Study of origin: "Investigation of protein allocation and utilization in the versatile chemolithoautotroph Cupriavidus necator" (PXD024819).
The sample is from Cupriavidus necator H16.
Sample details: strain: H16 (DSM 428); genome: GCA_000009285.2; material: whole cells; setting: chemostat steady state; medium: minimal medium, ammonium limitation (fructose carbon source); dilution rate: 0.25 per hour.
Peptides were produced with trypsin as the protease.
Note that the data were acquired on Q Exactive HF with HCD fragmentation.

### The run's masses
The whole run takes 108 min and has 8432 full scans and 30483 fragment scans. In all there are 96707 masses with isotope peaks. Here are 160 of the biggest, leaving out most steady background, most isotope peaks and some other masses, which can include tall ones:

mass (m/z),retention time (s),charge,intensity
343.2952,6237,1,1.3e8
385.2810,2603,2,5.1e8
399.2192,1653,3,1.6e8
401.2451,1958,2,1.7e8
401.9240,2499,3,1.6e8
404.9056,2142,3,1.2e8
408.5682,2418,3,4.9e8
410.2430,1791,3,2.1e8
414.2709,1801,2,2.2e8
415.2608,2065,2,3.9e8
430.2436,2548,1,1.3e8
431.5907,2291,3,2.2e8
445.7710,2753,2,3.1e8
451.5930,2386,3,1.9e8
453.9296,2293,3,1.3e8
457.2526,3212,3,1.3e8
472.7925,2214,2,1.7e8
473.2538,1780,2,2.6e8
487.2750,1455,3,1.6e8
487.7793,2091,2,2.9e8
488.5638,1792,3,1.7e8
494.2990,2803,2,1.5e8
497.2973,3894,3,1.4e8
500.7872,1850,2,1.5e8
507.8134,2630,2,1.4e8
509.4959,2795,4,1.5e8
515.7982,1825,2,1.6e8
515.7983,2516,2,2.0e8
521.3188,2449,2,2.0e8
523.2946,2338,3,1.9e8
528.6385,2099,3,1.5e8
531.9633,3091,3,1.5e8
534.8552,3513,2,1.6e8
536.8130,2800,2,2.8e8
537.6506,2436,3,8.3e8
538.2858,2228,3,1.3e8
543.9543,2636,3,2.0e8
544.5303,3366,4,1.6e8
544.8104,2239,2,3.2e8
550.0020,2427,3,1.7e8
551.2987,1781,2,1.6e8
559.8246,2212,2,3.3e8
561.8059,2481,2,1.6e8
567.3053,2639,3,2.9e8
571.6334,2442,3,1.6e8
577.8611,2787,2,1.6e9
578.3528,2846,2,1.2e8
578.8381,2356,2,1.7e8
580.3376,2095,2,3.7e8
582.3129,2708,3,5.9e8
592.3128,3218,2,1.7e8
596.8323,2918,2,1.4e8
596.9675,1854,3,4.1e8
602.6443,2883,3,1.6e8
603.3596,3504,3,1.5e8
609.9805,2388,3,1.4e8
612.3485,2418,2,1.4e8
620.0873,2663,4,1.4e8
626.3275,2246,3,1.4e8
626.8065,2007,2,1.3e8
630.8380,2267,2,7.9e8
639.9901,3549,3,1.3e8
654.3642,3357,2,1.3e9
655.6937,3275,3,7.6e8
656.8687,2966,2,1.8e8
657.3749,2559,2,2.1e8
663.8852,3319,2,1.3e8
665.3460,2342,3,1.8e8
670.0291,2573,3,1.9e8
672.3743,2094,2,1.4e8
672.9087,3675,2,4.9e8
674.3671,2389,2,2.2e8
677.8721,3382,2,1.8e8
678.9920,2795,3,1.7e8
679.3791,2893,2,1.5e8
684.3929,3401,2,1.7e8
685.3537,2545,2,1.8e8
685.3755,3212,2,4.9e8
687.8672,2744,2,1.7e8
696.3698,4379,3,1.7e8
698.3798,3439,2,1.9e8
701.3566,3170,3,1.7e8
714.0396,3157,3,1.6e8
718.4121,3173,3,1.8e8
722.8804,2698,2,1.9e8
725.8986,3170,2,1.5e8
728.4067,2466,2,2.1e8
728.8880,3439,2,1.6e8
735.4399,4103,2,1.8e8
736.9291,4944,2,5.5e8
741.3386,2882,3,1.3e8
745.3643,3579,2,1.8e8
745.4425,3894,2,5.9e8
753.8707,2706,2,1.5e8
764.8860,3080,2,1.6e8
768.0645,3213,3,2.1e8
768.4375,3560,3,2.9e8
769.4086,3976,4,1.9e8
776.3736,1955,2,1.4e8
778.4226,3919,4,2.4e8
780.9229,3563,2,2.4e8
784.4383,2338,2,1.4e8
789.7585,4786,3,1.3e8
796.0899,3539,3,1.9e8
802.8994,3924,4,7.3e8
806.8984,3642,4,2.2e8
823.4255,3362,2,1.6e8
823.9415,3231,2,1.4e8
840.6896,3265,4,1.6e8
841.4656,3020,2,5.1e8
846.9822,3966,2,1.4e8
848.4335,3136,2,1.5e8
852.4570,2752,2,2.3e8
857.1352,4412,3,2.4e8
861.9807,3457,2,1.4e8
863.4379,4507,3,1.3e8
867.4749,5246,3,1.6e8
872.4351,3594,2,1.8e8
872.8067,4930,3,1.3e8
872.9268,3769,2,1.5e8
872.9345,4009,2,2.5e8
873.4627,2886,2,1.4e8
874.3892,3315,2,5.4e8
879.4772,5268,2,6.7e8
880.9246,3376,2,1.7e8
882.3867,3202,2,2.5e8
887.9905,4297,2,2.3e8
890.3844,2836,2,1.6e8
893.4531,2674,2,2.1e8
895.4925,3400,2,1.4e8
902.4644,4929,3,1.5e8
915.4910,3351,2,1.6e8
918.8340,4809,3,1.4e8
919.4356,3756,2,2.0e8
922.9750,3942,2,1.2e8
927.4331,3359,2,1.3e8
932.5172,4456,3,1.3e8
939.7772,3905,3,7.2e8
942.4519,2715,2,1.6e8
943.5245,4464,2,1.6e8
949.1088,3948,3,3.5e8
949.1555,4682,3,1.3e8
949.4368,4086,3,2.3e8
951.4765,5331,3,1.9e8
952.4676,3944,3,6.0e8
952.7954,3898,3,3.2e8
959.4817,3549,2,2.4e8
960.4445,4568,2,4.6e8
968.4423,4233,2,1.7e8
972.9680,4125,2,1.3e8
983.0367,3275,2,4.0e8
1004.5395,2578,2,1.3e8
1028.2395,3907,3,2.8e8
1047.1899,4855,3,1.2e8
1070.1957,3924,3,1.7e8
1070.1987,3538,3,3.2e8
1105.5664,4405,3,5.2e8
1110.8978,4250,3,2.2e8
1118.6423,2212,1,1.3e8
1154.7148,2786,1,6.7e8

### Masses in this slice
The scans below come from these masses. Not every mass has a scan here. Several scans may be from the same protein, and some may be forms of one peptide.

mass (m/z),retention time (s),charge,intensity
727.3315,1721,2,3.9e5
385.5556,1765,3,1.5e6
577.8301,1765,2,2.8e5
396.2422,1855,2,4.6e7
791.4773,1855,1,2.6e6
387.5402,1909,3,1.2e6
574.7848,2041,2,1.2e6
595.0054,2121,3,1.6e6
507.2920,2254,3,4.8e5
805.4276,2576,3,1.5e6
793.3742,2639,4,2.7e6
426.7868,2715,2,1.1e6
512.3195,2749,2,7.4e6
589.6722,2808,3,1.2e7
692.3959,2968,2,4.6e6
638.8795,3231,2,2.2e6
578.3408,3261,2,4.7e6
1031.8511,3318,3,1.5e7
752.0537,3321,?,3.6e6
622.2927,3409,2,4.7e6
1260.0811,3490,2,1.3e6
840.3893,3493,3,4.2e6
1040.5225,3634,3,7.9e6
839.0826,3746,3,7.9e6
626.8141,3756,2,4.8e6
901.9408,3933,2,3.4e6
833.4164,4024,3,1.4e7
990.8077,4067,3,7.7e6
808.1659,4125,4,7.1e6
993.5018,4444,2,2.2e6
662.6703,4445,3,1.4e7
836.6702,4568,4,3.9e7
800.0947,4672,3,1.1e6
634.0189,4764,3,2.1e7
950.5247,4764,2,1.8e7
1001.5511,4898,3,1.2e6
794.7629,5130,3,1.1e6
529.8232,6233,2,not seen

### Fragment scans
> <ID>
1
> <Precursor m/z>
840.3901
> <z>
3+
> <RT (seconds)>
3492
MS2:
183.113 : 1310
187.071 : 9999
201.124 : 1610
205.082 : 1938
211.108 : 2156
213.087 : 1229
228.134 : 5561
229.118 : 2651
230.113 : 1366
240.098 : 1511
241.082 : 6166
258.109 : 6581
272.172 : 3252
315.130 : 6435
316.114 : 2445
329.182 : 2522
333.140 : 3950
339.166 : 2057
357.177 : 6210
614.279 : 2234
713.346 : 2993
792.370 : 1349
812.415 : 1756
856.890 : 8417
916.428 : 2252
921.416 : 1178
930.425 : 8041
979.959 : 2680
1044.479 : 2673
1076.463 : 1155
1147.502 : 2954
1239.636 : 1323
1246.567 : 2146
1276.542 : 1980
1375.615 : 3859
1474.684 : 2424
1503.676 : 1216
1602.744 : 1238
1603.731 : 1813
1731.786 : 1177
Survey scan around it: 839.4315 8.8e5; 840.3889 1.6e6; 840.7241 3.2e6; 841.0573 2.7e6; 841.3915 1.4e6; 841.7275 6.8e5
Rank 1: AN(+0.98)AVQEVVEAARGGDDEFVEVQEG
Est. probability: 90%
Fragment ions:
ion	m/z
b2	187.071
b17(2+)	856.890
b18(2+)	930.425
b3	258.109
y3-H2O	315.130
b4	357.177
b3-NH3	241.082
int(VQ)	228.134
y3	333.140
b7	713.346
b19(2+)	979.959
b20(2+)	1044.479
int(EV)	229.118
a4	329.182
y3-NH3	316.114
b6	614.279
int(EV-H2O)	211.108
b4-H2O	339.166
y2	205.082
b8	812.415
int(EV-CO)	201.124
b3-H2O	240.098
a3	230.113
b16(2+)	792.370
b12	1239.636
b18-H2O(2+)	921.416

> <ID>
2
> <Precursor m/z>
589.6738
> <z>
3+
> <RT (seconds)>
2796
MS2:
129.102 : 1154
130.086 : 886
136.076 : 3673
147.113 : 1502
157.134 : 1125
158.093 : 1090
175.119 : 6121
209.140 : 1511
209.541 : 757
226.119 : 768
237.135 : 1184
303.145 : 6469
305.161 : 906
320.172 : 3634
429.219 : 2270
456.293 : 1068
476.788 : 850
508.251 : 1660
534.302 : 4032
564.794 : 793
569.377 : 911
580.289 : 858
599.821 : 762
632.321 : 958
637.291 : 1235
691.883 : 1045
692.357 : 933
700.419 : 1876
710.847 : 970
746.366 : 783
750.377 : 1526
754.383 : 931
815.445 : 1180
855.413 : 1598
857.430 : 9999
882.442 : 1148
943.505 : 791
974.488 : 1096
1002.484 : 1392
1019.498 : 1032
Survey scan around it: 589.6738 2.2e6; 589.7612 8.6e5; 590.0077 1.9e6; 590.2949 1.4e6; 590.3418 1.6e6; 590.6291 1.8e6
Rank 1: RRVEGILQDMLAPIR
Est. probability: 65%
Other possibilities: RRIEGVLQDMLAPIR (confidence 35%)
Different peptides fit this precursor.
Fragment ions, taking the likeliest candidate:
ion	m/z
y1	175.119
b9(2+)	534.302
y6	700.419
y7	815.445
y1-NH3	158.093
y4	456.293
b12(2+)	691.883
y5	569.377
b8(2+)	476.788
y8	943.505
b10(2+)	599.821
Probable co-eluting peptide: HVDDAVLHQIYEAMK/3 at m/z 590.29, with y1 147.113, b2 237.135, b6 637.291, b7 750.377, y6 754.383, y7 882.442, y8 1019.498

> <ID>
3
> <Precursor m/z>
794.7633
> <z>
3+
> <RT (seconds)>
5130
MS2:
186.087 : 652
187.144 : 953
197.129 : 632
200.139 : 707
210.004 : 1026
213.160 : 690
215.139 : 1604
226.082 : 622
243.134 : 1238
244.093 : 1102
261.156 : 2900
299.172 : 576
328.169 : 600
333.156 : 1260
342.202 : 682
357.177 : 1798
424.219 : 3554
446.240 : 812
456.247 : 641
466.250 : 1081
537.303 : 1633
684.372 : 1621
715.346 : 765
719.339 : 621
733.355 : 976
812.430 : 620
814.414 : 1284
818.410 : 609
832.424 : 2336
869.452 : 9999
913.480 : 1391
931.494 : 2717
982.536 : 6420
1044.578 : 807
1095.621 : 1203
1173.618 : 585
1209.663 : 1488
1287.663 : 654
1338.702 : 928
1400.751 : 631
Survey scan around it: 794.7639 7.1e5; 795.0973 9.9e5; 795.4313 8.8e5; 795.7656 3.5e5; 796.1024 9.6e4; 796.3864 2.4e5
Rank 1: ITMTQSAVVLENLIGQFLYNK
Est. probability: 99%
Fragment ions:
ion	m/z
y7	869.452
y8	982.536
y3	424.219
y2	261.156
b9	931.494
b8	832.424
int(LEN)	357.177
y4	537.303
y5	684.372
b2	215.139
y10	1209.663
b9-H2O	913.480
b8-H2O	814.414
int(GQF)	333.156
int(LE)	243.134
y9	1095.621
int(EN)	244.093
b7	733.355
a2	187.144
y11	1338.702
int(IGQF)	446.240
b10	1044.578
b7-H2O	715.346
int(VL)	213.160
int(VLE)	342.202
b12	1287.663
int(GQ)	186.087
int(VLEN)	456.247
b2-H2O	197.129
b13	1400.751
int(EN-H2O)	226.082
y6	812.430
b3-H2O	328.169
b11	1173.618
int(IGQ)	299.172

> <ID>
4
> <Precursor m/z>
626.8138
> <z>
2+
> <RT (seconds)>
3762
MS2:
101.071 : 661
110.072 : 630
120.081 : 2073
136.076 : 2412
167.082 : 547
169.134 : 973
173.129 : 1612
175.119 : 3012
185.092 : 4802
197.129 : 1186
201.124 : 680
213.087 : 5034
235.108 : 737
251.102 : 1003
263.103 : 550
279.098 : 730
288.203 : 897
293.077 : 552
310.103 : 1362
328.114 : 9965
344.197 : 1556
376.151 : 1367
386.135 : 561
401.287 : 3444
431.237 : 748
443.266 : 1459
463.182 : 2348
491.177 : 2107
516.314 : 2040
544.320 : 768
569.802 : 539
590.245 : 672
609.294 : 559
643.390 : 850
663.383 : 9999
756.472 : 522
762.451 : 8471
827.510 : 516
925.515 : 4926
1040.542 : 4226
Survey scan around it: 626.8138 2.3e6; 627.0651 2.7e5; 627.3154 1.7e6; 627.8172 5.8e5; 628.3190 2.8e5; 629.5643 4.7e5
Rank 1: DPDYVFDILR
Est. probability: 99%
Fragment ions:
ion	m/z
y5	663.383
b3	328.114
y6	762.451
b2	213.087
y7	925.515
a2	185.092
y8	1040.542
y3	401.287
y1	175.119
Imm-Y	136.076
a4	463.182
b4	491.177
Imm-F	120.081
y4	516.314
int(PDY)	376.151
b3-H2O	310.103
int(DY-CO)	251.102
y2	288.203
int(FD-CO)	235.108
int(DY)	279.098
b5	590.245
int(FD)	263.103

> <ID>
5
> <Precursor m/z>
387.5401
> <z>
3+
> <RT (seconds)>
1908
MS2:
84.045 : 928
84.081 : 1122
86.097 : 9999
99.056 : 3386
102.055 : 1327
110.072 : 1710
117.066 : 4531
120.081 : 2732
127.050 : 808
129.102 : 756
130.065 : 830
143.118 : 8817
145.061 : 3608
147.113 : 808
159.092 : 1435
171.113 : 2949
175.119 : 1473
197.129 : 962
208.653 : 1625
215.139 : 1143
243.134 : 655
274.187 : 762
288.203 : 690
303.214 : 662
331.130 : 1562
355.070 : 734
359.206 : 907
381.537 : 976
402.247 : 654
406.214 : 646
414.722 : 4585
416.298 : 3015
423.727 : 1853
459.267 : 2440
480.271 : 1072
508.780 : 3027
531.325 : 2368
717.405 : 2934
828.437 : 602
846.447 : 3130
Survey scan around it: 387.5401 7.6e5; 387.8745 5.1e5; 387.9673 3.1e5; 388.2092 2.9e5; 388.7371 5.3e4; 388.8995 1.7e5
Rank 1: GSGIEWDLRK
Est. probability: 99%
Fragment ions:
ion	m/z
Imm-L/I	86.097
int(GI-CO)	143.118
y6-H2O(2+)	414.722
a2	117.066
b2	145.061
y6	846.447
y8(2+)	508.780
y3	416.298
int(GI)	171.113
y5	717.405
y4	531.325
y6(2+)	423.727
y3(2+)	208.653
Imm-W	159.092
Imm-E	102.055
int(IE-CO)	215.139
Imm-K-NH3	84.081
y7(2+)	480.271
precursor-H2O(3+)	381.537
Imm-E-H2O	84.045
y5(2+)	359.206
b2-H2O	127.050
y1	147.113
y1-H2O	129.102
y2	303.214
int(IE)	243.134
y6-H2O	828.437

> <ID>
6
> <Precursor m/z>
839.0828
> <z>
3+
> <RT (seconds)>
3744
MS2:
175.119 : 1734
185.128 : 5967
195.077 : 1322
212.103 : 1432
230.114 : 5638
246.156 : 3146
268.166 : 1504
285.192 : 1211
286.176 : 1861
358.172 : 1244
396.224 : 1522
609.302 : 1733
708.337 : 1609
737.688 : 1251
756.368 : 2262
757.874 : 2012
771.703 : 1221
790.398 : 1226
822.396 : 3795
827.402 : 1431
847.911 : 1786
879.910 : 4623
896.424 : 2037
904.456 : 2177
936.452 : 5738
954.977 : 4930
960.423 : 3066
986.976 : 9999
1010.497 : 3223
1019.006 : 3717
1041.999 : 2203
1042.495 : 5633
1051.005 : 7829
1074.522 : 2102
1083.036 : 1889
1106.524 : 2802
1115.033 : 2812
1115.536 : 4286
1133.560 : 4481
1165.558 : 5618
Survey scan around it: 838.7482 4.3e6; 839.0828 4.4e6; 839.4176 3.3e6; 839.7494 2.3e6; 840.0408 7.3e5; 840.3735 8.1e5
Rank 1: ALTQQTLDEVRDALGM(+15.99)FSFEAR as its M+1 isotope
Est. probability: 99%
Fragment ions:
ion	m/z
y17(2+)	986.976
y18(2+)	1051.005
b2	185.128
y16(2+)	936.452
int(TQ)	230.114
y18-NH3(2+)	1042.495
y20(2+)	1165.558
y17-CH4SO(2+)	954.977
y15(2+)	879.910
y20-CH4SO(2+)	1133.560
y19(2+) 13C	1115.536
y14(2+)	822.396
y18-CH4SO(2+)	1019.006
y2	246.156
y8	960.423
y19(2+)	1115.033
y19-NH3(2+)	1106.524
y6	756.368
y18-H2O(2+)	1041.999
y16-CH4SO(2+)	904.456
y8-CH4SO	896.424
y13(2+)	757.874
y19-CH4SO(2+)	1083.036
b3	286.176
y15-CH4SO(2+)	847.911
y1	175.119
y5	609.302
y12(2+)	708.337
b4-H2O	396.224
b3-H2O	268.166
int(TQ-H2O)	212.103
y3-NH3	358.172
y14-CH4SO(2+)	790.398

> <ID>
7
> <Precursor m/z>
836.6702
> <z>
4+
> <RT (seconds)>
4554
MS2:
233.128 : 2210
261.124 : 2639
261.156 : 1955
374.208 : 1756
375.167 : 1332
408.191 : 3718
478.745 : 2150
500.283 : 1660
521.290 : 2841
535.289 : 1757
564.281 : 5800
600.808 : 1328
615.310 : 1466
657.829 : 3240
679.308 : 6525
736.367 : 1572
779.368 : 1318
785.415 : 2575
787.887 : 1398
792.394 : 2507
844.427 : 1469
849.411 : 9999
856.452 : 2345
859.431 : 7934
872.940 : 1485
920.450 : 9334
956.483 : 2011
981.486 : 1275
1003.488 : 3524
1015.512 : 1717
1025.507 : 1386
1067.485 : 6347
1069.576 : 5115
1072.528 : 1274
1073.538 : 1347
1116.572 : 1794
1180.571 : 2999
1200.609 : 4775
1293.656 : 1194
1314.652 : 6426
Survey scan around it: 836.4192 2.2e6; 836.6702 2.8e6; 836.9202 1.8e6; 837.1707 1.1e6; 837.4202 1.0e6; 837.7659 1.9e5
Rank 1: no confident match
Seems to contain ions of: IETRFPDPLMNPYLGFSALLM(+15.99)AGLDGVM(+15.99)NK/4 at m/z 836.42, with y2 261.156, y3 408.191, b4 500.283, y5 564.281, y6 679.308, y7 792.394, y8 849.411, b7 859.431, y9 920.450, b8 956.483, y10 1067.485, y11 1180.571, b10 1200.609, y12 1293.656, b11 1314.652

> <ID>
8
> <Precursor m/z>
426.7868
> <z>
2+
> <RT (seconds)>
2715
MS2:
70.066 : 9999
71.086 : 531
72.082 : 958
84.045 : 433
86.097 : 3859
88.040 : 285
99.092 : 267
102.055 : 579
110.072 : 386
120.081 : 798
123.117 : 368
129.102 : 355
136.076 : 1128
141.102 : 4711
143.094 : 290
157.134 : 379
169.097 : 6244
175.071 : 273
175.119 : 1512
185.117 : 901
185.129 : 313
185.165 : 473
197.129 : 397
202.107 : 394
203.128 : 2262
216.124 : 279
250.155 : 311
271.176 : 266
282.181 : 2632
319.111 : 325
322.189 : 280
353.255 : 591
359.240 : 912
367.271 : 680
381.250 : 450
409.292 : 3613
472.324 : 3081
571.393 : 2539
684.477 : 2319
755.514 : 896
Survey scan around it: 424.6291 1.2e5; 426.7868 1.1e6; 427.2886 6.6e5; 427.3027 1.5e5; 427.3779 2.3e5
Rank 1: PALVLALR
Est. probability: 99%
Fragment ions:
ion	m/z
Imm-P	70.066
b2	169.097
a2	141.102
Imm-L/I	86.097
y4	472.324
b3	282.181
y5	571.393
y6	684.477
y1	175.119
Imm-V	72.082
y3	359.240
y7	755.514
a4	353.255
b4	381.250
int(AL-CO)	157.134
int(AL)	185.129
y2-NH3	271.176

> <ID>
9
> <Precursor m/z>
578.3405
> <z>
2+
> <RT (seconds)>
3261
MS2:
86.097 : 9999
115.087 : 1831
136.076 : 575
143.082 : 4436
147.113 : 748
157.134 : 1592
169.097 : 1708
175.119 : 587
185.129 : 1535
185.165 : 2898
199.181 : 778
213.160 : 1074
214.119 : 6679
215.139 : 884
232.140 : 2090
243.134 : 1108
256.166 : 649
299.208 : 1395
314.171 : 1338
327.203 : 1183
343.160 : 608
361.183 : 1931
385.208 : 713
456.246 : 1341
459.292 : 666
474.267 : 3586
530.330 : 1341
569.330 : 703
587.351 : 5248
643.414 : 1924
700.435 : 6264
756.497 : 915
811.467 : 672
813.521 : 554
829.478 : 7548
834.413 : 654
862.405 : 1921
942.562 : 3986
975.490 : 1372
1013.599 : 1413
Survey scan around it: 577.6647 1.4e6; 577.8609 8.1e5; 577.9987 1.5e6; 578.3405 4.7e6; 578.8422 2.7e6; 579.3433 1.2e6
Rank 1: AAALEILLEGR
Est. probability: 99%
Fragment ions:
ion	m/z
Imm-L/I	86.097
y7	829.478
b3	214.119
y6	700.435
y5	587.351
b2	143.082
y8	942.562
y4	474.267
y2	232.140
y3	361.183
a2	115.087
int(AL-CO)	157.134
int(AL)	185.129
y9	1013.599
a4	299.208
b5	456.246
int(ALE)	314.171
b4	327.203
int(LE)	243.134
int(LE-CO)	215.139
int(AALE)	385.208
b6	569.330
y7-H2O	811.467
int(AAL)	256.166
y1	175.119

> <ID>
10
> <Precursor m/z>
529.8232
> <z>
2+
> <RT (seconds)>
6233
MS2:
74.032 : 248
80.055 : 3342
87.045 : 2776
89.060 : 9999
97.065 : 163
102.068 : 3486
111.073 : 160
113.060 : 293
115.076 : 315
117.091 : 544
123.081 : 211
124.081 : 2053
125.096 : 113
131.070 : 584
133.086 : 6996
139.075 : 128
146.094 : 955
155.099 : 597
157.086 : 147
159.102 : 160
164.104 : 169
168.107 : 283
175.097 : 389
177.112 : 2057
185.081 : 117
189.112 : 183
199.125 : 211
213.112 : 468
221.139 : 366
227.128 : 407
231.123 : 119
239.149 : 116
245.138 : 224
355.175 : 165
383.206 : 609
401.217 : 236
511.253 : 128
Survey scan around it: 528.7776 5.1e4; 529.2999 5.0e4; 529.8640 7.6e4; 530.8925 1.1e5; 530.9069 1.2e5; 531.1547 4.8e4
Rank 1: none found

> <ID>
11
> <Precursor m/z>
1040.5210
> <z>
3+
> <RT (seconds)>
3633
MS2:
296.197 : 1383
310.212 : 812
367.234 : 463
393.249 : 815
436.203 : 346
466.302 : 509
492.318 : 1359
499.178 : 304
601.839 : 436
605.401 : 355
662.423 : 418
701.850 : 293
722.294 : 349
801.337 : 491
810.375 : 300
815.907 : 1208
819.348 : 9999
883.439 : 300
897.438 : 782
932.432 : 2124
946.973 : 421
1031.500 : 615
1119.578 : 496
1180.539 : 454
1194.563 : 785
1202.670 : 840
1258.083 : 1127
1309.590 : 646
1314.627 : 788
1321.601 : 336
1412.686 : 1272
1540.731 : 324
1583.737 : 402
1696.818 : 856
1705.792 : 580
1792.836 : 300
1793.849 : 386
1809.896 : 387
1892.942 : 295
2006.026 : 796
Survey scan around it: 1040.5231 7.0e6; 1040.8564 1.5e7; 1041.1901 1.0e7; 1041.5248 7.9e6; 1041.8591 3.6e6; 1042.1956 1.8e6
Rank 1: (+26.02)-LGVPVIGVVDTNHSPEGIDYVIPGNDDSSK
Est. probability: 40%
Other possibilities: other (confidence 60%)
Fragment ions:
ion	m/z
y8	819.348
y9	932.432
b3	296.197
b5	492.318
y27(2+)	1412.686
y24(2+)	1258.083
b4	393.249
int(PVI)	310.212
y25(2+)	1314.627
y11	1194.563
y12	1309.590
y10	1031.500
y16	1705.792
int(PVIGV)	466.302
y8-H2O	801.337
int(PVIG)	367.234
b7	662.423
y17 13C	1793.849
b6	605.401
y7	722.294
y4	436.203
int(PGNDD)	499.178
y17	1792.836

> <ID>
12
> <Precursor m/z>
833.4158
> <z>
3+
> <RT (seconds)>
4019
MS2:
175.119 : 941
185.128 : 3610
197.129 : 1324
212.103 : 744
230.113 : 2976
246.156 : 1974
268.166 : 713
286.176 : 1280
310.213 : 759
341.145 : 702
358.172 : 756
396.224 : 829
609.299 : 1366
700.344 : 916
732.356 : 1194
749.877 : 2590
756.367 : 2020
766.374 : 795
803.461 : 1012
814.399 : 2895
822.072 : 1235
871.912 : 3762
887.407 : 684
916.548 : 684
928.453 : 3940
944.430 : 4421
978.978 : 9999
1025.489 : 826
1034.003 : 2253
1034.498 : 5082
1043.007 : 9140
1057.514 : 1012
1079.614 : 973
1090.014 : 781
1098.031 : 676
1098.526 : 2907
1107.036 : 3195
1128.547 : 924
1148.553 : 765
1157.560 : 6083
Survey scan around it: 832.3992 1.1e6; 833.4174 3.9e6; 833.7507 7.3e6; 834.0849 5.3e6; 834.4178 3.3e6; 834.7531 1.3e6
Rank 1: ALTQQTLDEVRDALGMFSFEAR
Est. probability: 99%
Fragment ions:
ion	m/z
y17(2+)	978.978
y18(2+)	1043.007
y20(2+)	1157.560
y18-NH3(2+)	1034.498
y8	944.430
y16(2+)	928.453
y15(2+)	871.912
b2	185.128
y19(2+)	1107.036
int(TQ)	230.113
y19-NH3(2+)	1098.526
y14(2+)	814.399
y13(2+)	749.877
y18-H2O(2+)	1034.003
y6	756.367
y2	246.156
y5	609.299
b3	286.176
y9	1057.514
y1	175.119
y10	1128.547
y12(2+)	700.344
b4-H2O	396.224
y20-H2O(2+)	1148.553
y3-NH3	358.172
int(TQ-H2O)	212.103
b3-H2O	268.166
y7	887.407
y19-H2O(2+)	1098.031

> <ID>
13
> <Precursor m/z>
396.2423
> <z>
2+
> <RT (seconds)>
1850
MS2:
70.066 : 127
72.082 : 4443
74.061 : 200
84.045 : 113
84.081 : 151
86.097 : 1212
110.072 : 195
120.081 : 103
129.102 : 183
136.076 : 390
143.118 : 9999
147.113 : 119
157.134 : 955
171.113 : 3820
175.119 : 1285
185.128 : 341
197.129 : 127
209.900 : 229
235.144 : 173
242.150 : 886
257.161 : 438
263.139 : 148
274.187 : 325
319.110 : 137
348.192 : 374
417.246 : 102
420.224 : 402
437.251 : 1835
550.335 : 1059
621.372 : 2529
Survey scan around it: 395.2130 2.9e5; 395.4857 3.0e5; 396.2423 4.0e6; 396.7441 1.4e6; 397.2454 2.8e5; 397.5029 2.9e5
Rank 1: AVALYVR
Est. probability: 99%
Fragment ions:
ion	m/z
a2	143.118
Imm-V	72.082
b2	171.113
y5	621.372
y3	437.251
y1	175.119
Imm-L/I	86.097
y4	550.335
int(AL-CO)	157.134
b3	242.150
y2-NH3	257.161
y3-NH3	420.224
Imm-Y	136.076
int(ALY)	348.192
int(AL)	185.128
y2	274.187
int(YV-CO)	235.144
int(YV)	263.139

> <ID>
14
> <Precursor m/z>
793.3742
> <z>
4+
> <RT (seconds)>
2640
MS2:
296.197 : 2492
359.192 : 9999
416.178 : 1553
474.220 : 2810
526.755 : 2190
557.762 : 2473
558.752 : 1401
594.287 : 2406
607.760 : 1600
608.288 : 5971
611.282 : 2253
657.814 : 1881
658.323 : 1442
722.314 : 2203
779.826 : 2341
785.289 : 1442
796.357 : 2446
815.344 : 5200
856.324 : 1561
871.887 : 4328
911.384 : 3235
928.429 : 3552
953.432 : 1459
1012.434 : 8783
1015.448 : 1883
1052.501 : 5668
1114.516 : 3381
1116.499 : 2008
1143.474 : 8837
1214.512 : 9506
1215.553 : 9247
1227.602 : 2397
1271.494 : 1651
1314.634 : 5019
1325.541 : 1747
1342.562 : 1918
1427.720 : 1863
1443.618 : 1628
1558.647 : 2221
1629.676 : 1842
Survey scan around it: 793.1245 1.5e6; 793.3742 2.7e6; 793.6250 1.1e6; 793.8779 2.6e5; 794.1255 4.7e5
Rank 1: VTLQDTHEQYVLLADTQAMTDNAHDPDK as its M+1 isotope
Est. probability: 99%
Fragment ions:
ion	m/z
y3	359.192
y11	1214.512
b10	1215.553
y10	1143.474
y9	1012.434
b10(2+)	608.288
b9	1052.501
y15(2+)	815.344
b11	1314.634
y16(2+)	871.887
y17(2+)	928.429
y20-H2O(2+)	1114.516
y8	911.384
y4	474.220
b3-H2O	296.197
y7	796.357
y14(2+)	779.826
y5	611.282
y14	1558.647
y13(2+)	722.314
b9(2+)	526.755
y12	1342.562
b11(2+)	657.814
b12	1427.720
y15	1629.676
y12-NH3	1325.541
y13	1443.618
y11(2+)	607.760
int(ADTQ)	416.178

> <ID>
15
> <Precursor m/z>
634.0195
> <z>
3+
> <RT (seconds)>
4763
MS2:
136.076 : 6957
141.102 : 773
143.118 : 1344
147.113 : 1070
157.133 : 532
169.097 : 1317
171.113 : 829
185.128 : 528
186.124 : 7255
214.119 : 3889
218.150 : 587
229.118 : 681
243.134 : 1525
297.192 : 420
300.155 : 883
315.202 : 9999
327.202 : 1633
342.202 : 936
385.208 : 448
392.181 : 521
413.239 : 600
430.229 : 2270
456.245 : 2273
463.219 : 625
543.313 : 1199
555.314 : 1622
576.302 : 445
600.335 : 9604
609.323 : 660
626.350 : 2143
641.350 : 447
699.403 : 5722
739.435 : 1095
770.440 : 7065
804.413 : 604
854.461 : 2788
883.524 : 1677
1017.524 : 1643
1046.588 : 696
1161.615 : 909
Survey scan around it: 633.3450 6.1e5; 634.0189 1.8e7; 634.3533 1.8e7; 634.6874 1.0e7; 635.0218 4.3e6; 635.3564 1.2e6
Rank 1: NVLEVALDYLAVGIDPAK
Est. probability: 99%
Fragment ions:
ion	m/z
y3	315.202
y6	600.335
a2	186.124
y8	770.440
Imm-Y	136.076
y7	699.403
b2	214.119
b8	854.461
b4	456.245
y4	430.229
b6	626.350
y9	883.524
b9	1017.524
b3	327.202
b5	555.314
int(LE)	243.134
int(VA-CO)	143.118
int(PA)	169.097
y5	543.313
b7	739.435
y1	147.113
int(VLE)	342.202
y11	1161.615
int(EVA)	300.155
int(VA)	171.113
int(PA-CO)	141.102
y10	1046.588
int(EV)	229.118
b6-NH3	609.323
int(ALDY)	463.219
int(LEVA)	413.239
y2	218.150
int(AL-CO)	157.133
int(AL)	185.128
int(LDY)	392.181
int(VGID)	385.208
y3-H2O	297.192

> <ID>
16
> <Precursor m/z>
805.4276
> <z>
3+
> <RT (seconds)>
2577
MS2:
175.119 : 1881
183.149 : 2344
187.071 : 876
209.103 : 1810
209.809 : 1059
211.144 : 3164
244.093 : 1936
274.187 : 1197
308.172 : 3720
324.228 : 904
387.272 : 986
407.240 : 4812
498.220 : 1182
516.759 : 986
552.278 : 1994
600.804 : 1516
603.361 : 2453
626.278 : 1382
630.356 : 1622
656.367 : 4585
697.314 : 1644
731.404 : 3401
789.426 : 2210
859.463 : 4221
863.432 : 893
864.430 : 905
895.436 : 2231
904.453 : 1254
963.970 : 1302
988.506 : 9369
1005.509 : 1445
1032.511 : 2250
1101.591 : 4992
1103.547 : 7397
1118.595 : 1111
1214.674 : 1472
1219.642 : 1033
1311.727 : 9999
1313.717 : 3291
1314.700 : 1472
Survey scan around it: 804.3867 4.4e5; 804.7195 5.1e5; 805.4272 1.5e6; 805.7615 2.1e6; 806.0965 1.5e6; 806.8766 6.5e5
Rank 1: AHVVPVGEDQAPLIEQTNEIVR
Est. probability: 99%
Fragment ions:
ion	m/z
y11	1311.727
y8	988.506
b11	1103.547
y9	1101.591
b4	407.240
y11(2+)	656.367
y7	859.463
b3	308.172
y6	731.404
int(PL)	211.144
b6	603.361
int(PL-CO)	183.149
b10	1032.511
b8	789.426
b11(2+)	552.278
int(DQ)	244.093
y1	175.119
b2	209.103
y5	630.356
b12(2+)	600.804
y10	1214.674
b19-H2O(2+)	1005.509
int(PVGEDQ)	626.278
b9	904.453
y2	274.187
int(PVGED)	498.220
y3	387.272
b10(2+)	516.759
int(PLI)	324.228
int(GE)	187.071

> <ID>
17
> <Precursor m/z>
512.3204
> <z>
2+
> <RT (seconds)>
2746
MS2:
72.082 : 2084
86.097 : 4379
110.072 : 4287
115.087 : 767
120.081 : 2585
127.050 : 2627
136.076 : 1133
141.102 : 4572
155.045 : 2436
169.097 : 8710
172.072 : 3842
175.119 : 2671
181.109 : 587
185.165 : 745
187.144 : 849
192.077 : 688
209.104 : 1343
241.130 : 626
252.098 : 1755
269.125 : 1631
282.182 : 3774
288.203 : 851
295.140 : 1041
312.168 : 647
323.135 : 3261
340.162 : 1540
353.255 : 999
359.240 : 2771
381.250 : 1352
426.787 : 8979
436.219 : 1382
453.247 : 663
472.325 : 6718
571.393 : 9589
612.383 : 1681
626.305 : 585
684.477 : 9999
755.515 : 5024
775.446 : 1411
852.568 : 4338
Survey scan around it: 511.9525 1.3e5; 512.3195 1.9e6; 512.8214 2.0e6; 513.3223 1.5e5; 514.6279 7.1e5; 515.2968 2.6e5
Relative to scan 8, the neutral mass is about 171.07 Da heavier. The peaks in common include scan 8's y1, y3, y4, y5, y6 and y7. Moved by the same mass: that scan's b2 to 340.162 (b4 here), b3 to 453.247 (b5 here).
Rank 1: GNPALVLALR
Est. probability: 99%
Fragment ions:
ion	m/z
y6	684.477
y5	571.393
y8(2+)	426.787
int(PA)	169.097
y4	472.325
y7	755.515
int(PA-CO)	141.102
Imm-L/I	86.097
y8	852.568
b2	172.072
int(PAL)	282.182
b4-NH3	323.135
y3	359.240
y1	175.119
b2-NH3	155.045
Imm-V	72.082
b3-NH3	252.098
b3	269.125
b4	340.162
b5-NH3	436.219
int(PALV)	381.250
y2	288.203
b5	453.247
a4	312.168
a3	241.130

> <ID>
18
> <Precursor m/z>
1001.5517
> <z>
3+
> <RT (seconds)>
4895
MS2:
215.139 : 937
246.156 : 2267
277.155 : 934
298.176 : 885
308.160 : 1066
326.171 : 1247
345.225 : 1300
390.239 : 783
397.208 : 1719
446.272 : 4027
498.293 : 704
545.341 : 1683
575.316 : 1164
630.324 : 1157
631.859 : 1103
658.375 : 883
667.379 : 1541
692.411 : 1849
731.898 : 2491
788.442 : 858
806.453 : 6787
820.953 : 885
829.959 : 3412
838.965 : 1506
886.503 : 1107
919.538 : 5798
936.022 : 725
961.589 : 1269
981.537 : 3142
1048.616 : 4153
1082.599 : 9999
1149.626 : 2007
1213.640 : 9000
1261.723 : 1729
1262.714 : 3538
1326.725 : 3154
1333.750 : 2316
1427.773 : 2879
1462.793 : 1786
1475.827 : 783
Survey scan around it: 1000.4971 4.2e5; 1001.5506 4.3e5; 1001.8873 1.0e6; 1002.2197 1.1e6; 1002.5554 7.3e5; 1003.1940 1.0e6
Rank 1: TTITVQSHLPALAELTLMYLNFVTVAR
Est. probability: 99%
Fragment ions:
ion	m/z
y9	1082.599
y10	1213.640
y7	806.453
y8	919.538
y4	446.272
b12	1262.714
b16-H2O(2+)	829.959
y11	1326.725
b9	981.537
y12	1427.773
b14(2+)	731.898
b13	1333.750
y2	246.156
b11	1149.626
y6	692.411
b14	1462.793
y5	545.341
b13(2+)	667.379
b16(2+)	838.965
y3	345.225
b11(2+)	575.316
b17-H2O(2+)	886.503
b12(2+)	631.859
int(TI)	215.139
int(YL)	277.155
b3-H2O	298.176
b13-H2O(2+)	658.375
b15(2+)	788.442
b5-H2O	498.293

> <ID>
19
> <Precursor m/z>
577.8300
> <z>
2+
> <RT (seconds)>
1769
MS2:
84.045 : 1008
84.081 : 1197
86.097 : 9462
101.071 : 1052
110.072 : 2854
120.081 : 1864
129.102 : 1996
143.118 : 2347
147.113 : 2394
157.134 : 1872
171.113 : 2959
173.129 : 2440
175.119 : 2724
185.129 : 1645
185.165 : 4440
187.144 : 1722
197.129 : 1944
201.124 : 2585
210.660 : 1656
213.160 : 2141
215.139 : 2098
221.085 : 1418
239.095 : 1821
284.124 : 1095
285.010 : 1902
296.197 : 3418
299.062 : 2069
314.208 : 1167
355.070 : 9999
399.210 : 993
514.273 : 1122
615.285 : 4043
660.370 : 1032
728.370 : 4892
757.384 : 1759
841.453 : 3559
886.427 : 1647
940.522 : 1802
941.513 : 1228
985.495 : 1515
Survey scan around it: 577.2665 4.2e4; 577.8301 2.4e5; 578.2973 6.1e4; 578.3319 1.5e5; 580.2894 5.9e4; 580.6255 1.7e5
Rank 1: LTVLLSEHSR
Est. probability: 99%
Fragment ions:
ion	m/z
Imm-L/I	86.097
y6	728.370
int(VL-CO)	185.165
y5	615.285
y7	841.453
b3-H2O	296.197
Imm-H	110.072
y1	175.119
int(TV)	201.124
int(TV-CO)	173.129
int(VL)	213.160
b2	215.139
b2-H2O	197.129
y8	940.522
a2	187.144
b3	314.208
Imm-E-H2O	84.045
y3	399.210

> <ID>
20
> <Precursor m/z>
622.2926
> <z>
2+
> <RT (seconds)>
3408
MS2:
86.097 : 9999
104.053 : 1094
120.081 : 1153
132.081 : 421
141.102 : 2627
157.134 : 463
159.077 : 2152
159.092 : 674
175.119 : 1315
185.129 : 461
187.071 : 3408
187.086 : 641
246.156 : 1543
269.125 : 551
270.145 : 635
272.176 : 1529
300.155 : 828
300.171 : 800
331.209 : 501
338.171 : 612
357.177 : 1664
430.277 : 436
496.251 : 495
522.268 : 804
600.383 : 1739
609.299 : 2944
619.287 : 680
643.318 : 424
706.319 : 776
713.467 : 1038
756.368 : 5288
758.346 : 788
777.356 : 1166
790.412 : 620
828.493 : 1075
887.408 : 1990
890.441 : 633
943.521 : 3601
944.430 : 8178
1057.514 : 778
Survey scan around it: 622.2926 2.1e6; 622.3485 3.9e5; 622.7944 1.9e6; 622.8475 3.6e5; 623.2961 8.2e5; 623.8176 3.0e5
Relative to scan 12, this peptide measures about 1254.65 Da lighter. Recurring here: that scan's y1, y2, y5, y6, y7, y8 and y9.
Rank 1: DALGMFSFEAR
Est. probability: 99%
Fragment ions:
ion	m/z
Imm-L/I	86.097
y8	944.430
y6	756.368
b2	187.071
y5	609.299
a2	159.077
y7	887.408
b4	357.177
y2	246.156
y1	175.119
Imm-F	120.081
Imm-M	104.053
b3	300.155
y4	522.268
y9	1057.514
int(AL-CO)	157.134
int(AL)	185.129

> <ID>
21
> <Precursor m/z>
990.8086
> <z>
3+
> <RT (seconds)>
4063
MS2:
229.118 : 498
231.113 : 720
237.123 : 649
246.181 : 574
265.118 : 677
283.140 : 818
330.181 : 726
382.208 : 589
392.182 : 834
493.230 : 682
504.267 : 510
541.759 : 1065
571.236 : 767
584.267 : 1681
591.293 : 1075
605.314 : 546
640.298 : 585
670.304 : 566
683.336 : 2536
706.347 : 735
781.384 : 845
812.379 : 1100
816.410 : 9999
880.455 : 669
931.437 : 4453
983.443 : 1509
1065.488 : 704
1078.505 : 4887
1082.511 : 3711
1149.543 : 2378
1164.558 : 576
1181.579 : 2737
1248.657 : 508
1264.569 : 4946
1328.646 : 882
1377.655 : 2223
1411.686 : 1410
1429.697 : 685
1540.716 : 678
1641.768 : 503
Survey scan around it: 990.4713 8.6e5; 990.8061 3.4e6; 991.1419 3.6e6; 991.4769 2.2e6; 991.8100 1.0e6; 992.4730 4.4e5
Rank 1: VSDPGQVEGNVVFTYLDAFDPNTEEVK as its M+1 isotope
Est. probability: 99%
Fragment ions:
ion	m/z
y7	816.410
y11	1264.569
y9	1078.505
y8	931.437
b11	1082.511
b12	1181.579
b7	683.336
y10	1149.543
y12	1377.655
b6	584.267
b10	983.443
b14-H2O	1411.686
b8	812.379
b13	1328.646
int(YLD)	392.182
int(PGQ)	283.140
int(PNTEE)	571.236
b11-NH3	1065.488
b14	1429.697
int(TYLD)	493.230
y13	1540.716
int(TY)	265.118
int(TY-CO)	237.123
int(PGQV)	382.208
b12-NH3	1164.558
y2	246.181
int(PNTEEV)	670.304
y5	605.314
y4	504.267
y14	1641.768
int(VE)	229.118

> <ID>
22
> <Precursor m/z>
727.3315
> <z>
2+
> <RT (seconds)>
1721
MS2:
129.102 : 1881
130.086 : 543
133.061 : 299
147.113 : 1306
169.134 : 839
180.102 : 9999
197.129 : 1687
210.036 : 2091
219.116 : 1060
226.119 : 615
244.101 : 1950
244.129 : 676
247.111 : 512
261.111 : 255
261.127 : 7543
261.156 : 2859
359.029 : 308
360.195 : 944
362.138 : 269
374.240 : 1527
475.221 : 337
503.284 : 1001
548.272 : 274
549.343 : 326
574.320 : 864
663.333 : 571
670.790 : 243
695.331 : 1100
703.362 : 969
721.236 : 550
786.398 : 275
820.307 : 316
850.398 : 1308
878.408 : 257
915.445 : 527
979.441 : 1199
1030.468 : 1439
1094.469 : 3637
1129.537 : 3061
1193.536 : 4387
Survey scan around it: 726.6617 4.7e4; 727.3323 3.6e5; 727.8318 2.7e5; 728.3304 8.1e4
Rank 1: LM(+15.99)VDEM(+15.99)EAEINK
Est. probability: 99%
Fragment ions:
ion	m/z
b2	261.127
y10	1193.536
y9	1094.469
y10-CH4SO	1129.537
y2	261.156
y1-H2O	129.102
b2-CH4SO	197.129
y3	374.240
y9-CH4SO	1030.468
y7	850.398
y1	147.113
y8	979.441
precursor-CH4SO(2+)	695.331
int(M(+15.99)V-CO)	219.116
y4	503.284
y6	703.362
b3	360.195
y5	574.320
y2-NH3	244.129
y1-NH3	130.086
y8-CH4SO	915.445
int(M(+15.99)V)	247.111
b4	475.221
y7-CH4SO	786.398
int(M(+15.99)VD)	362.138
y11(2+)	670.790

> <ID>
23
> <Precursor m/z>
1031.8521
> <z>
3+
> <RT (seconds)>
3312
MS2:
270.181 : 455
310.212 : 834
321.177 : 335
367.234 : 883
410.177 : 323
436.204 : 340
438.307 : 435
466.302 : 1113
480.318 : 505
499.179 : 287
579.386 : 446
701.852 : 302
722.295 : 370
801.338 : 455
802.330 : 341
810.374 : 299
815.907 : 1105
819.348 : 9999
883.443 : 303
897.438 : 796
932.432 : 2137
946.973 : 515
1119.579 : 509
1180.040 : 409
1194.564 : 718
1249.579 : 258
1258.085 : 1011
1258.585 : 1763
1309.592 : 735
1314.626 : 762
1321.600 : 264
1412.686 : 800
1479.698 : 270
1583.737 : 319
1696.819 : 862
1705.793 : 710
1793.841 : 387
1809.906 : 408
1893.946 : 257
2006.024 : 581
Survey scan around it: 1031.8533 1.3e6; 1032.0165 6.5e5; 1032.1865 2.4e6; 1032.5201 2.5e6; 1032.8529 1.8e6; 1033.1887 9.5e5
Rank 1: LGVPVIGVVDTNHSPEGIDYVIPGNDDSSK
Est. probability: 90%
Fragment ions:
ion	m/z
y8	819.348
y9	932.432
y24(2+) 13C	1258.585
b5	466.302
y24(2+)	1258.085
b4	367.234
int(PVI)	310.212
y27(2+)	1412.686
y25(2+)	1314.626
y12	1309.592
y11	1194.564
y16	1705.793
y8-H2O	801.338
b3	270.181
b6	579.386
a5	438.307
y22(2+)	1180.040
y7	722.295
y4	436.204
y3	321.177
y8(2+)	410.177
int(PGNDD)	499.179
y14	1479.698
y24-NH3(2+)	1249.579

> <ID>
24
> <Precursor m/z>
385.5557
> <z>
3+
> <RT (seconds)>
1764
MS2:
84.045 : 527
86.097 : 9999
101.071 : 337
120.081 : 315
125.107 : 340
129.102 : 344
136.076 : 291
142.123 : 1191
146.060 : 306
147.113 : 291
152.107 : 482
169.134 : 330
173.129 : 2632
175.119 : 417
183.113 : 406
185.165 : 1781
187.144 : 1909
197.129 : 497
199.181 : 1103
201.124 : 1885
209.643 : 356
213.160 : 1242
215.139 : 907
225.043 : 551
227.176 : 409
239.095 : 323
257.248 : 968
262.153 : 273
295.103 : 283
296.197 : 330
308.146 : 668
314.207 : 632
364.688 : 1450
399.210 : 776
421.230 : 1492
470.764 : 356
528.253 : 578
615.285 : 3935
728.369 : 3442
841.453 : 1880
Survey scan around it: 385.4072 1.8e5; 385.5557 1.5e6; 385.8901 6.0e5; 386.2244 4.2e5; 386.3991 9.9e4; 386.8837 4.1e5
Same neutral mass as scan 19, at another charge and at about the same time. The peaks in common include that scan's b2, b3, y1, y3, y5, y6 and y7.
Rank 1: LTVLLSEHSR
Est. probability: 99%
Fragment ions:
ion	m/z
Imm-L/I	86.097
y5	615.285
y6	728.369
int(TV-CO)	173.129
a2	187.144
int(TV)	201.124
y7	841.453
int(VL-CO)	185.165
y7(2+)	421.230
y6(2+)	364.688
int(VL)	213.160
int(LL-CO)	199.181
b2	215.139
y3	399.210
y5(2+)	308.146
b3	314.207
y4	528.253
Imm-E-H2O	84.045
b2-H2O	197.129
y1	175.119
int(LL)	227.176
int(TV-H2O)	183.113
y8(2+)	470.764
b3-H2O	296.197
y2	262.153

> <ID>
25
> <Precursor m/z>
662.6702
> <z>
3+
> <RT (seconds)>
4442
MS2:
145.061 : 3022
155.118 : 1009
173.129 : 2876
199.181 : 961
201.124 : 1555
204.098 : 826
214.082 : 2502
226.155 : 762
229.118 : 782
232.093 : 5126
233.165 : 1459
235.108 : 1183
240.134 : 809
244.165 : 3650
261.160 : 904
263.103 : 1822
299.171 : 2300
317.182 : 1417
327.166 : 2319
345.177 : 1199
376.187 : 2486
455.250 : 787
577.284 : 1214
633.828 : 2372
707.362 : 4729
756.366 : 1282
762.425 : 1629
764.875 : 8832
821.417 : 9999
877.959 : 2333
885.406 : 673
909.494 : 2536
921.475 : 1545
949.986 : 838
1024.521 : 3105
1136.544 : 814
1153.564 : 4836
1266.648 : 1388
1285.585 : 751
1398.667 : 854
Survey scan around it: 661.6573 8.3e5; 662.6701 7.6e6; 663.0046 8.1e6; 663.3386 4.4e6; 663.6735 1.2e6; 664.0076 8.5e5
Rank 1: SGSLLDFIEDFTNRFPK
Est. probability: 99%
Fragment ions:
ion	m/z
y13(2+)	821.417
y12(2+)	764.875
b3	232.093
y9	1153.564
y11(2+)	707.362
y2	244.165
y8	1024.521
b2	145.061
int(SL-CO)	173.129
y7	909.494
b3-H2O	214.082
int(LDF)	376.187
y10(2+)	633.828
y14(2+)	877.959
b4-H2O	327.166
int(DF)	263.103
y6	762.425
int(SL)	201.124
y15(2+)	921.475
int(FI-CO)	233.165
a4	317.182
y10	1266.648
y12-NH3(2+)	756.366
y9(2+)	577.284
b4	345.177
int(DF-CO)	235.108
int(FI)	261.160
y16(2+)	949.986
a3	204.098
y9-NH3	1136.544
y7(2+)	455.250
int(LD)	229.118
y2-H2O	226.155

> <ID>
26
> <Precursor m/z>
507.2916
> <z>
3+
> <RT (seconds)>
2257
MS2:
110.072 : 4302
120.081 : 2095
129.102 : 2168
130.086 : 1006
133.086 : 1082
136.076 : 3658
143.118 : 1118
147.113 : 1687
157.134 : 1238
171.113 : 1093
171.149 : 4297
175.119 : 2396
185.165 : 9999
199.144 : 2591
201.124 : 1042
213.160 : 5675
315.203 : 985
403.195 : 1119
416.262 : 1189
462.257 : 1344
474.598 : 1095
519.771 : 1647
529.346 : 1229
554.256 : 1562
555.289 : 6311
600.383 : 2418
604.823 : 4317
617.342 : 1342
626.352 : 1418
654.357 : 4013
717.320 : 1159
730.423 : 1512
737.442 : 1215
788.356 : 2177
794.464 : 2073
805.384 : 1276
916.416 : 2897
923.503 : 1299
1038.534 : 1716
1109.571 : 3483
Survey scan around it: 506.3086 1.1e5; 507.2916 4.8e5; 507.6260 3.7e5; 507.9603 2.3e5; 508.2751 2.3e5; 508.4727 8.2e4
Rank 1: LVVVADEGHALLQR
Est. probability: 99%
Fragment ions:
ion	m/z
a2	185.165
y10(2+)	555.289
b2	213.160
y11(2+)	604.823
Imm-H	110.072
int(VV-CO)	171.149
y12(2+)	654.357
y10	1109.571
int(VV)	199.144
y5	600.383
y1	175.119
y7	794.464
y9	1038.534
y9(2+)	519.771
y8(2+)	462.257
y8	923.503
y4	529.346
y6	737.442
y3	416.262
int(VA-CO)	143.118
int(VA)	171.113

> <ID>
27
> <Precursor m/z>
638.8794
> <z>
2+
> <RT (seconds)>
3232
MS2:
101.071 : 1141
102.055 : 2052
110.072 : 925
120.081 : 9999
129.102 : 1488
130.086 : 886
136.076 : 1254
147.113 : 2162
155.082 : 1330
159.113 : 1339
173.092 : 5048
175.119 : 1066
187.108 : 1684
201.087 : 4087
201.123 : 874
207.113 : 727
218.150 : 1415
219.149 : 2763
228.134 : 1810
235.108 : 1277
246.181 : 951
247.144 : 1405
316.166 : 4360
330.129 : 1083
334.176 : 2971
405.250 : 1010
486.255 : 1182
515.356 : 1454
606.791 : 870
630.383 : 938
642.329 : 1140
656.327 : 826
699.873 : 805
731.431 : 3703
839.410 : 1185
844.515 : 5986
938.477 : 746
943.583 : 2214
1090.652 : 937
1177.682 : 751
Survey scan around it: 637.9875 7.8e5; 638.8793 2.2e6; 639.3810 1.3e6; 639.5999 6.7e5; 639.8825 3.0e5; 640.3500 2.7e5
Rank 1: VSFVLTDGLVVK
Est. probability: 99%
Fragment ions:
ion	m/z
Imm-F	120.081
y8	844.515
b3-H2O	316.166
y7	731.431
b3	334.176
int(FV-CO)	219.149
y9	943.583
y1	147.113
b2	187.108
y1-H2O	129.102
y5	515.356
int(FV)	247.144
a2	159.113
int(SF)	235.108
y2	246.181
y6	630.383
y10	1090.652
y1-NH3	130.086
y11	1177.682
int(SF-CO)	207.113

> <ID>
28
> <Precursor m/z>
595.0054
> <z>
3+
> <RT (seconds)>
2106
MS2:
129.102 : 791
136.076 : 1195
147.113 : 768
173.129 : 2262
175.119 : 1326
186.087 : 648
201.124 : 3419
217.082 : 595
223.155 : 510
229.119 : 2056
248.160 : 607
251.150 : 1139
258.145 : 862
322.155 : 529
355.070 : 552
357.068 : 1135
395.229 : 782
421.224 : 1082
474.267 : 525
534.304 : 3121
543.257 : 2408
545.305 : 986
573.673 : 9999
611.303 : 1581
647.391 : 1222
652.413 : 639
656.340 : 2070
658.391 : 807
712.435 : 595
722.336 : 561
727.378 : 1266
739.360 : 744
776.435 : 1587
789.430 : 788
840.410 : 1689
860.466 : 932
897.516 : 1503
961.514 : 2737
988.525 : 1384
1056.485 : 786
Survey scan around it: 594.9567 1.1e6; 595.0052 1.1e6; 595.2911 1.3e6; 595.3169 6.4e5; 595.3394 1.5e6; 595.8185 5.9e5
Rank 1: RRVEGILQDM(+15.99)LAPIR
Est. probability: 40%
Other possibilities: RRIEGVLQDM(+15.99)LAPIR (confidence 20%); other (confidence 40%)
Different peptides fit this precursor.
Fragment ions, taking the likeliest candidate:
ion	m/z
precursor-CH4SO(3+)	573.673
b9(2+)	534.304
y1	175.119
y13-NH3(2+)	727.378
y6-CH4SO	652.413
Probable co-eluting peptide: HLYEIASETQSEFTK/3 at m/z 594.96, with y1 147.113, y2 248.160, b2 251.150, y3 395.229, b4 543.257, y5 611.303, b5 656.340, y6 739.360, y7 840.410, y9 1056.485

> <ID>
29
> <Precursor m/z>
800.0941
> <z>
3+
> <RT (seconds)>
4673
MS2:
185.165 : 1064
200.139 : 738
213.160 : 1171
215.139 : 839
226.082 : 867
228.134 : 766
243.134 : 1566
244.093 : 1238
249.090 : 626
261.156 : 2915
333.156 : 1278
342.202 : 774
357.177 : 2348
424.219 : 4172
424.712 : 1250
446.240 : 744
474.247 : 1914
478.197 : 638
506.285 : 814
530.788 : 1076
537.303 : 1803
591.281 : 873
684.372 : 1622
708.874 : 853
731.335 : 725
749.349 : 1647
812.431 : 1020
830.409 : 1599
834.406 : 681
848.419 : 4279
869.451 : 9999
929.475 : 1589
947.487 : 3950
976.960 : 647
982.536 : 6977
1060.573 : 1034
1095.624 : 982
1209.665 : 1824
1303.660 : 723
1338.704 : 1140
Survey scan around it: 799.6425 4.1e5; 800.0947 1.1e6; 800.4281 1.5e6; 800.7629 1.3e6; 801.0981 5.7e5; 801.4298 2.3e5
Compared with scan 3, the neutral mass is about 15.99 Da heavier. Recurring here: scan 3's y4, y5, y6, y7, y8, y9, y10 and y11. Shifted by that mass: that scan's b7 to 749.349, b8 to 848.419, b9 to 947.487, b10 to 1060.573, b12 to 1303.660.
Rank 1: ITM(+15.99)TQSAVVLENLIGQFLYNK
Est. probability: 99%
Fragment ions:
ion	m/z
y7	869.451
y8	982.536
b8	848.419
y3	424.219
b9	947.487
y2	261.156
int(LEN)	357.177
y10	1209.665
y4	537.303
b7	749.349
y5	684.372
b8-H2O	830.409
b9-H2O	929.475
int(LE)	243.134
int(GQF)	333.156
int(EN)	244.093
int(VL)	213.160
y11	1338.704
int(VL-CO)	185.165
b10	1060.573
y6	812.431
y9	1095.624
b5	591.281
int(EN-H2O)	226.082
b2	215.139
int(VLE)	342.202
int(NL)	228.134
int(IGQF)	446.240
int(NL-CO)	200.139
b7-H2O	731.335
b12	1303.660
int(TM(+15.99)TQ)	478.197
int(TM(+15.99))	249.090

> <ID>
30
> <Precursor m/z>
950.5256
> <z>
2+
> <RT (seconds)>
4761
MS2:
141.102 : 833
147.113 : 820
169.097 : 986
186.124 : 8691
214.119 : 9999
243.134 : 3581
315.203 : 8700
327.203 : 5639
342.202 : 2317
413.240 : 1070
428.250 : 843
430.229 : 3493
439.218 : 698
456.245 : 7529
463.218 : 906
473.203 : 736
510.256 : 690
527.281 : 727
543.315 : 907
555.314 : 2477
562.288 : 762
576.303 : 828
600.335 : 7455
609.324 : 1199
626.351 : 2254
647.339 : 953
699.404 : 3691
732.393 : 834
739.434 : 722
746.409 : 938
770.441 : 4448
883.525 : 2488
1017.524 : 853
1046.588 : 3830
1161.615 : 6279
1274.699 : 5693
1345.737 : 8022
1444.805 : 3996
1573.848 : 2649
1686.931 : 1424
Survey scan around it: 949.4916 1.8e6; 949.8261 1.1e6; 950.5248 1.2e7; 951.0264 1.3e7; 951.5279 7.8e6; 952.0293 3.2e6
Same neutral mass as scan 15, in a different charge state and at about the same time. Shared peaks include that scan's y4, y5, y6, y7, y8, y9, y10 and y11.
Rank 1: NVLEVALDYLAVGIDPAK
Est. probability: 99%
Fragment ions:
ion	m/z
b2	214.119
y3	315.203
a2	186.124
y13	1345.737
b4	456.245
y6	600.335
y11	1161.615
y12	1274.699
b3	327.203
y8	770.441
y14	1444.805
y10	1046.588
y7	699.404
int(LE)	243.134
y4	430.229
y15	1573.848
y9	883.525
b5	555.314
int(VLE)	342.202
b6	626.351
y16	1686.931
b6-NH3	609.324
int(LEVA)	413.240
int(PA)	169.097
y5	543.315
int(ALDY)	463.218
b9	1017.524
a4	428.250
int(PA-CO)	141.102
y1	147.113
b7	739.434
b4-NH3	439.218

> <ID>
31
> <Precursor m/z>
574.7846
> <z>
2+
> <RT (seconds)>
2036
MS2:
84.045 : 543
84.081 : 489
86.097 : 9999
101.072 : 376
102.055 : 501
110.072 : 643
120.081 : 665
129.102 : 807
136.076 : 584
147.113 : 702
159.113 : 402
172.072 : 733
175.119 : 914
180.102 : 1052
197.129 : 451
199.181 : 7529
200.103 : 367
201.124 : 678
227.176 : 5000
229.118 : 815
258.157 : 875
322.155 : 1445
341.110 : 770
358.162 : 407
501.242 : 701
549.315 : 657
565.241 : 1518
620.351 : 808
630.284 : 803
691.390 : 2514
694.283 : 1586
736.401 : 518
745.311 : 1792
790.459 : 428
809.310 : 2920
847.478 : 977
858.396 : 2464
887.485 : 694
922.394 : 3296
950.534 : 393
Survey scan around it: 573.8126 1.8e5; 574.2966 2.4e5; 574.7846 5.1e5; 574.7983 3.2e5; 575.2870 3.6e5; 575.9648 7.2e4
Rank 1: LLLDEGADM(+15.99)R
Est. probability: 99%
Fragment ions:
ion	m/z
Imm-L/I	86.097
a2	199.181
b2	227.176
y8	922.394
y7	809.310
y8-CH4SO	858.396
y7-CH4SO	745.311
y6	694.283
y5	565.241
y2	322.155
y1	175.119
y2-CH4SO	258.157
int(LD)	229.118
y6-CH4SO	630.284
y5-CH4SO	501.242
int(LD-CO)	201.124
Imm-E-H2O	84.045
Imm-E	102.055
int(LDE)	358.162
Probable co-eluting peptide: GNEGVAAFVQR/2 at m/z 574.30, with b2 172.072, y4 549.315, y5 620.351, y6 691.390, y7 790.459, y8 847.478

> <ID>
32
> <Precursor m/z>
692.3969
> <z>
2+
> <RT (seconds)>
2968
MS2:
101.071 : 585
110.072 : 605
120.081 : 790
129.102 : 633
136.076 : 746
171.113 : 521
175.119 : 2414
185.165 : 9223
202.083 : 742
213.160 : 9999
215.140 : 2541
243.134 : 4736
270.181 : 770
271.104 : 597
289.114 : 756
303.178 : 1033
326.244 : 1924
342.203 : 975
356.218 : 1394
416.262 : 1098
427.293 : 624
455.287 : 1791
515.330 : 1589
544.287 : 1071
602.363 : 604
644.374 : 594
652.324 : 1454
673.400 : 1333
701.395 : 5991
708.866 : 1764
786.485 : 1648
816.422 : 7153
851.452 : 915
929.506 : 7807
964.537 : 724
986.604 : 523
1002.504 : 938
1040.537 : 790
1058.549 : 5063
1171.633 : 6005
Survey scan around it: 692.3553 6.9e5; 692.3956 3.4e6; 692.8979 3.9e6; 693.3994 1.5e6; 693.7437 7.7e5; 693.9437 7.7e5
Rank 1: LVLELDGEVIQR
Est. probability: 99%
Fragment ions:
ion	m/z
b2	213.160
a2	185.165
y8	929.506
y7	816.422
y10	1171.633
y6	701.395
y9	1058.549
int(LE)	243.134
int(LE-CO)	215.140
y1	175.119
b3	326.244
b4	455.287
y4	515.330
int(LEL)	356.218
y3	416.262
y2	303.178
int(VLE)	342.203
b8-H2O	851.452
y9-H2O	1040.537
a4	427.293
y5	644.374
Imm-Q	101.071

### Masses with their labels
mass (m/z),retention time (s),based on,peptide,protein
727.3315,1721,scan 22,LM(+15.99)VDEM(+15.99)EAEINK,arp3
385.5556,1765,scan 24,LTVLLSEHSR,LysR family transcriptional regulator (Q0K2S1)
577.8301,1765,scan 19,LTVLLSEHSR,LysR family transcriptional regulator (Q0K2S1)
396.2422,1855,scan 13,AVALYVR,rpsB
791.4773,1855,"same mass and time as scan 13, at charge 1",AVALYVR,rpsB
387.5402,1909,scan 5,GSGIEWDLRK,nuoD
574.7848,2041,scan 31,LLLDEGADM(+15.99)R,arp3
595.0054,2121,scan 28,RRVEGILQDM(+15.99)LAPIR (only a guess),"trpS, if the peptide is right"
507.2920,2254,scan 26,LVVVADEGHALLQR,LysR family transcriptional regulator (Q0K2S1)
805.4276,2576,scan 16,AHVVPVGEDQAPLIEQTNEIVR,trpS
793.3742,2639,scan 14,VTLQDTHEQYVLLADTQAMTDNAHDPDK as its M+1 isotope,trpS
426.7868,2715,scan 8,PALVLALR,arp3
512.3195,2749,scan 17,GNPALVLALR,arp3
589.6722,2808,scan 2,RRVEGILQDMLAPIR (uncertain),"trpS, if the peptide is right"
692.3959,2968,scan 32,LVLELDGEVIQR,nuoD
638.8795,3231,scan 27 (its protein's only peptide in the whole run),VSFVLTDGLVVK,rdgC (rests on one peptide)
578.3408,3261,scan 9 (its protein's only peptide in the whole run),AAALEILLEGR,Enoyl-CoA hydratase/isomerase (Q0K7G6) (rests on one peptide)
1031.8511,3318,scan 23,LGVPVIGVVDTNHSPEGIDYVIPGNDDSSK,rpsB
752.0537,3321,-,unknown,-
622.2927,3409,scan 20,DALGMFSFEAR,trpS
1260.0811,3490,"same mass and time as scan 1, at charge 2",AN(+0.98)AVQEVVEAARGGDDEFVEVQEG,rpsB
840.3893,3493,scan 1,AN(+0.98)AVQEVVEAARGGDDEFVEVQEG,rpsB
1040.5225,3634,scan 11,(+26.02)-LGVPVIGVVDTNHSPEGIDYVIPGNDDSSK (only a guess),"rpsB, if the peptide is right"
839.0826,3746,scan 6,ALTQQTLDEVRDALGM(+15.99)FSFEAR as its M+1 isotope,trpS
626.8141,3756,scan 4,DPDYVFDILR,trpS
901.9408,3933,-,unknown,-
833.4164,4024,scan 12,ALTQQTLDEVRDALGMFSFEAR,trpS
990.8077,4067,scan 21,VSDPGQVEGNVVFTYLDAFDPNTEEVK as its M+1 isotope,trpS
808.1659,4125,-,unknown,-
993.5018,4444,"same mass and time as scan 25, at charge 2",SGSLLDFIEDFTNRFPK,nuoD
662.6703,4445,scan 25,SGSLLDFIEDFTNRFPK,nuoD
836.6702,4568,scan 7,unknown,-
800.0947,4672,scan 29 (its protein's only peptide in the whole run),ITM(+15.99)TQSAVVLENLIGQFLYNK,ttg2C (rests on one peptide)
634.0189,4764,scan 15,NVLEVALDYLAVGIDPAK,trpS
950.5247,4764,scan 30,NVLEVALDYLAVGIDPAK,trpS
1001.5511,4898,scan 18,TTITVQSHLPALAELTLMYLNFVTVAR,trpS
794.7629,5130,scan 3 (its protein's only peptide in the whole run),ITMTQSAVVLENLIGQFLYNK,ttg2C (rests on one peptide)
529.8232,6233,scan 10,unknown,-

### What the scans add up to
- Scans 1, 13 and 23: 3 peptides of Small ribosomal subunit protein uS2 (rpsB, Q0KA16). These scans cover residues 178-214 and 225-248 of its 248 residues. Scan 11 may belong here too.
- Scans 4, 6, 12, 14, 15, 16, 18, 20, 21 and 30: 8 peptides of Tryptophan--tRNA ligase (trpS, Q0KEA6). These scans cover residues 36-63, 67-111, 151-172, 238-264, 305-314 and 322-343 of its 344 residues. Scans 2 and 28 may belong here too.
- Scans 5, 25 and 32: 3 peptides of NADH-quinone oxidoreductase subunit D (nuoD, Q0KCS7). These scans cover residues 24-35, 189-205 and 247-256 of its 417 residues.
- Scans 8, 17, 22 and 31: 4 peptides of Ankyrin repeat protein containing three repeats (arp3, Q0KBB5). These scans cover residues 59-68, 111-122 and 175-184 of its 255 residues.
- Scans 19, 24 and 26: 2 peptides of LysR family transcriptional regulator (H16_B0911, Q0K2S1). These scans cover residues 167-180 and 288-297 of its 297 residues.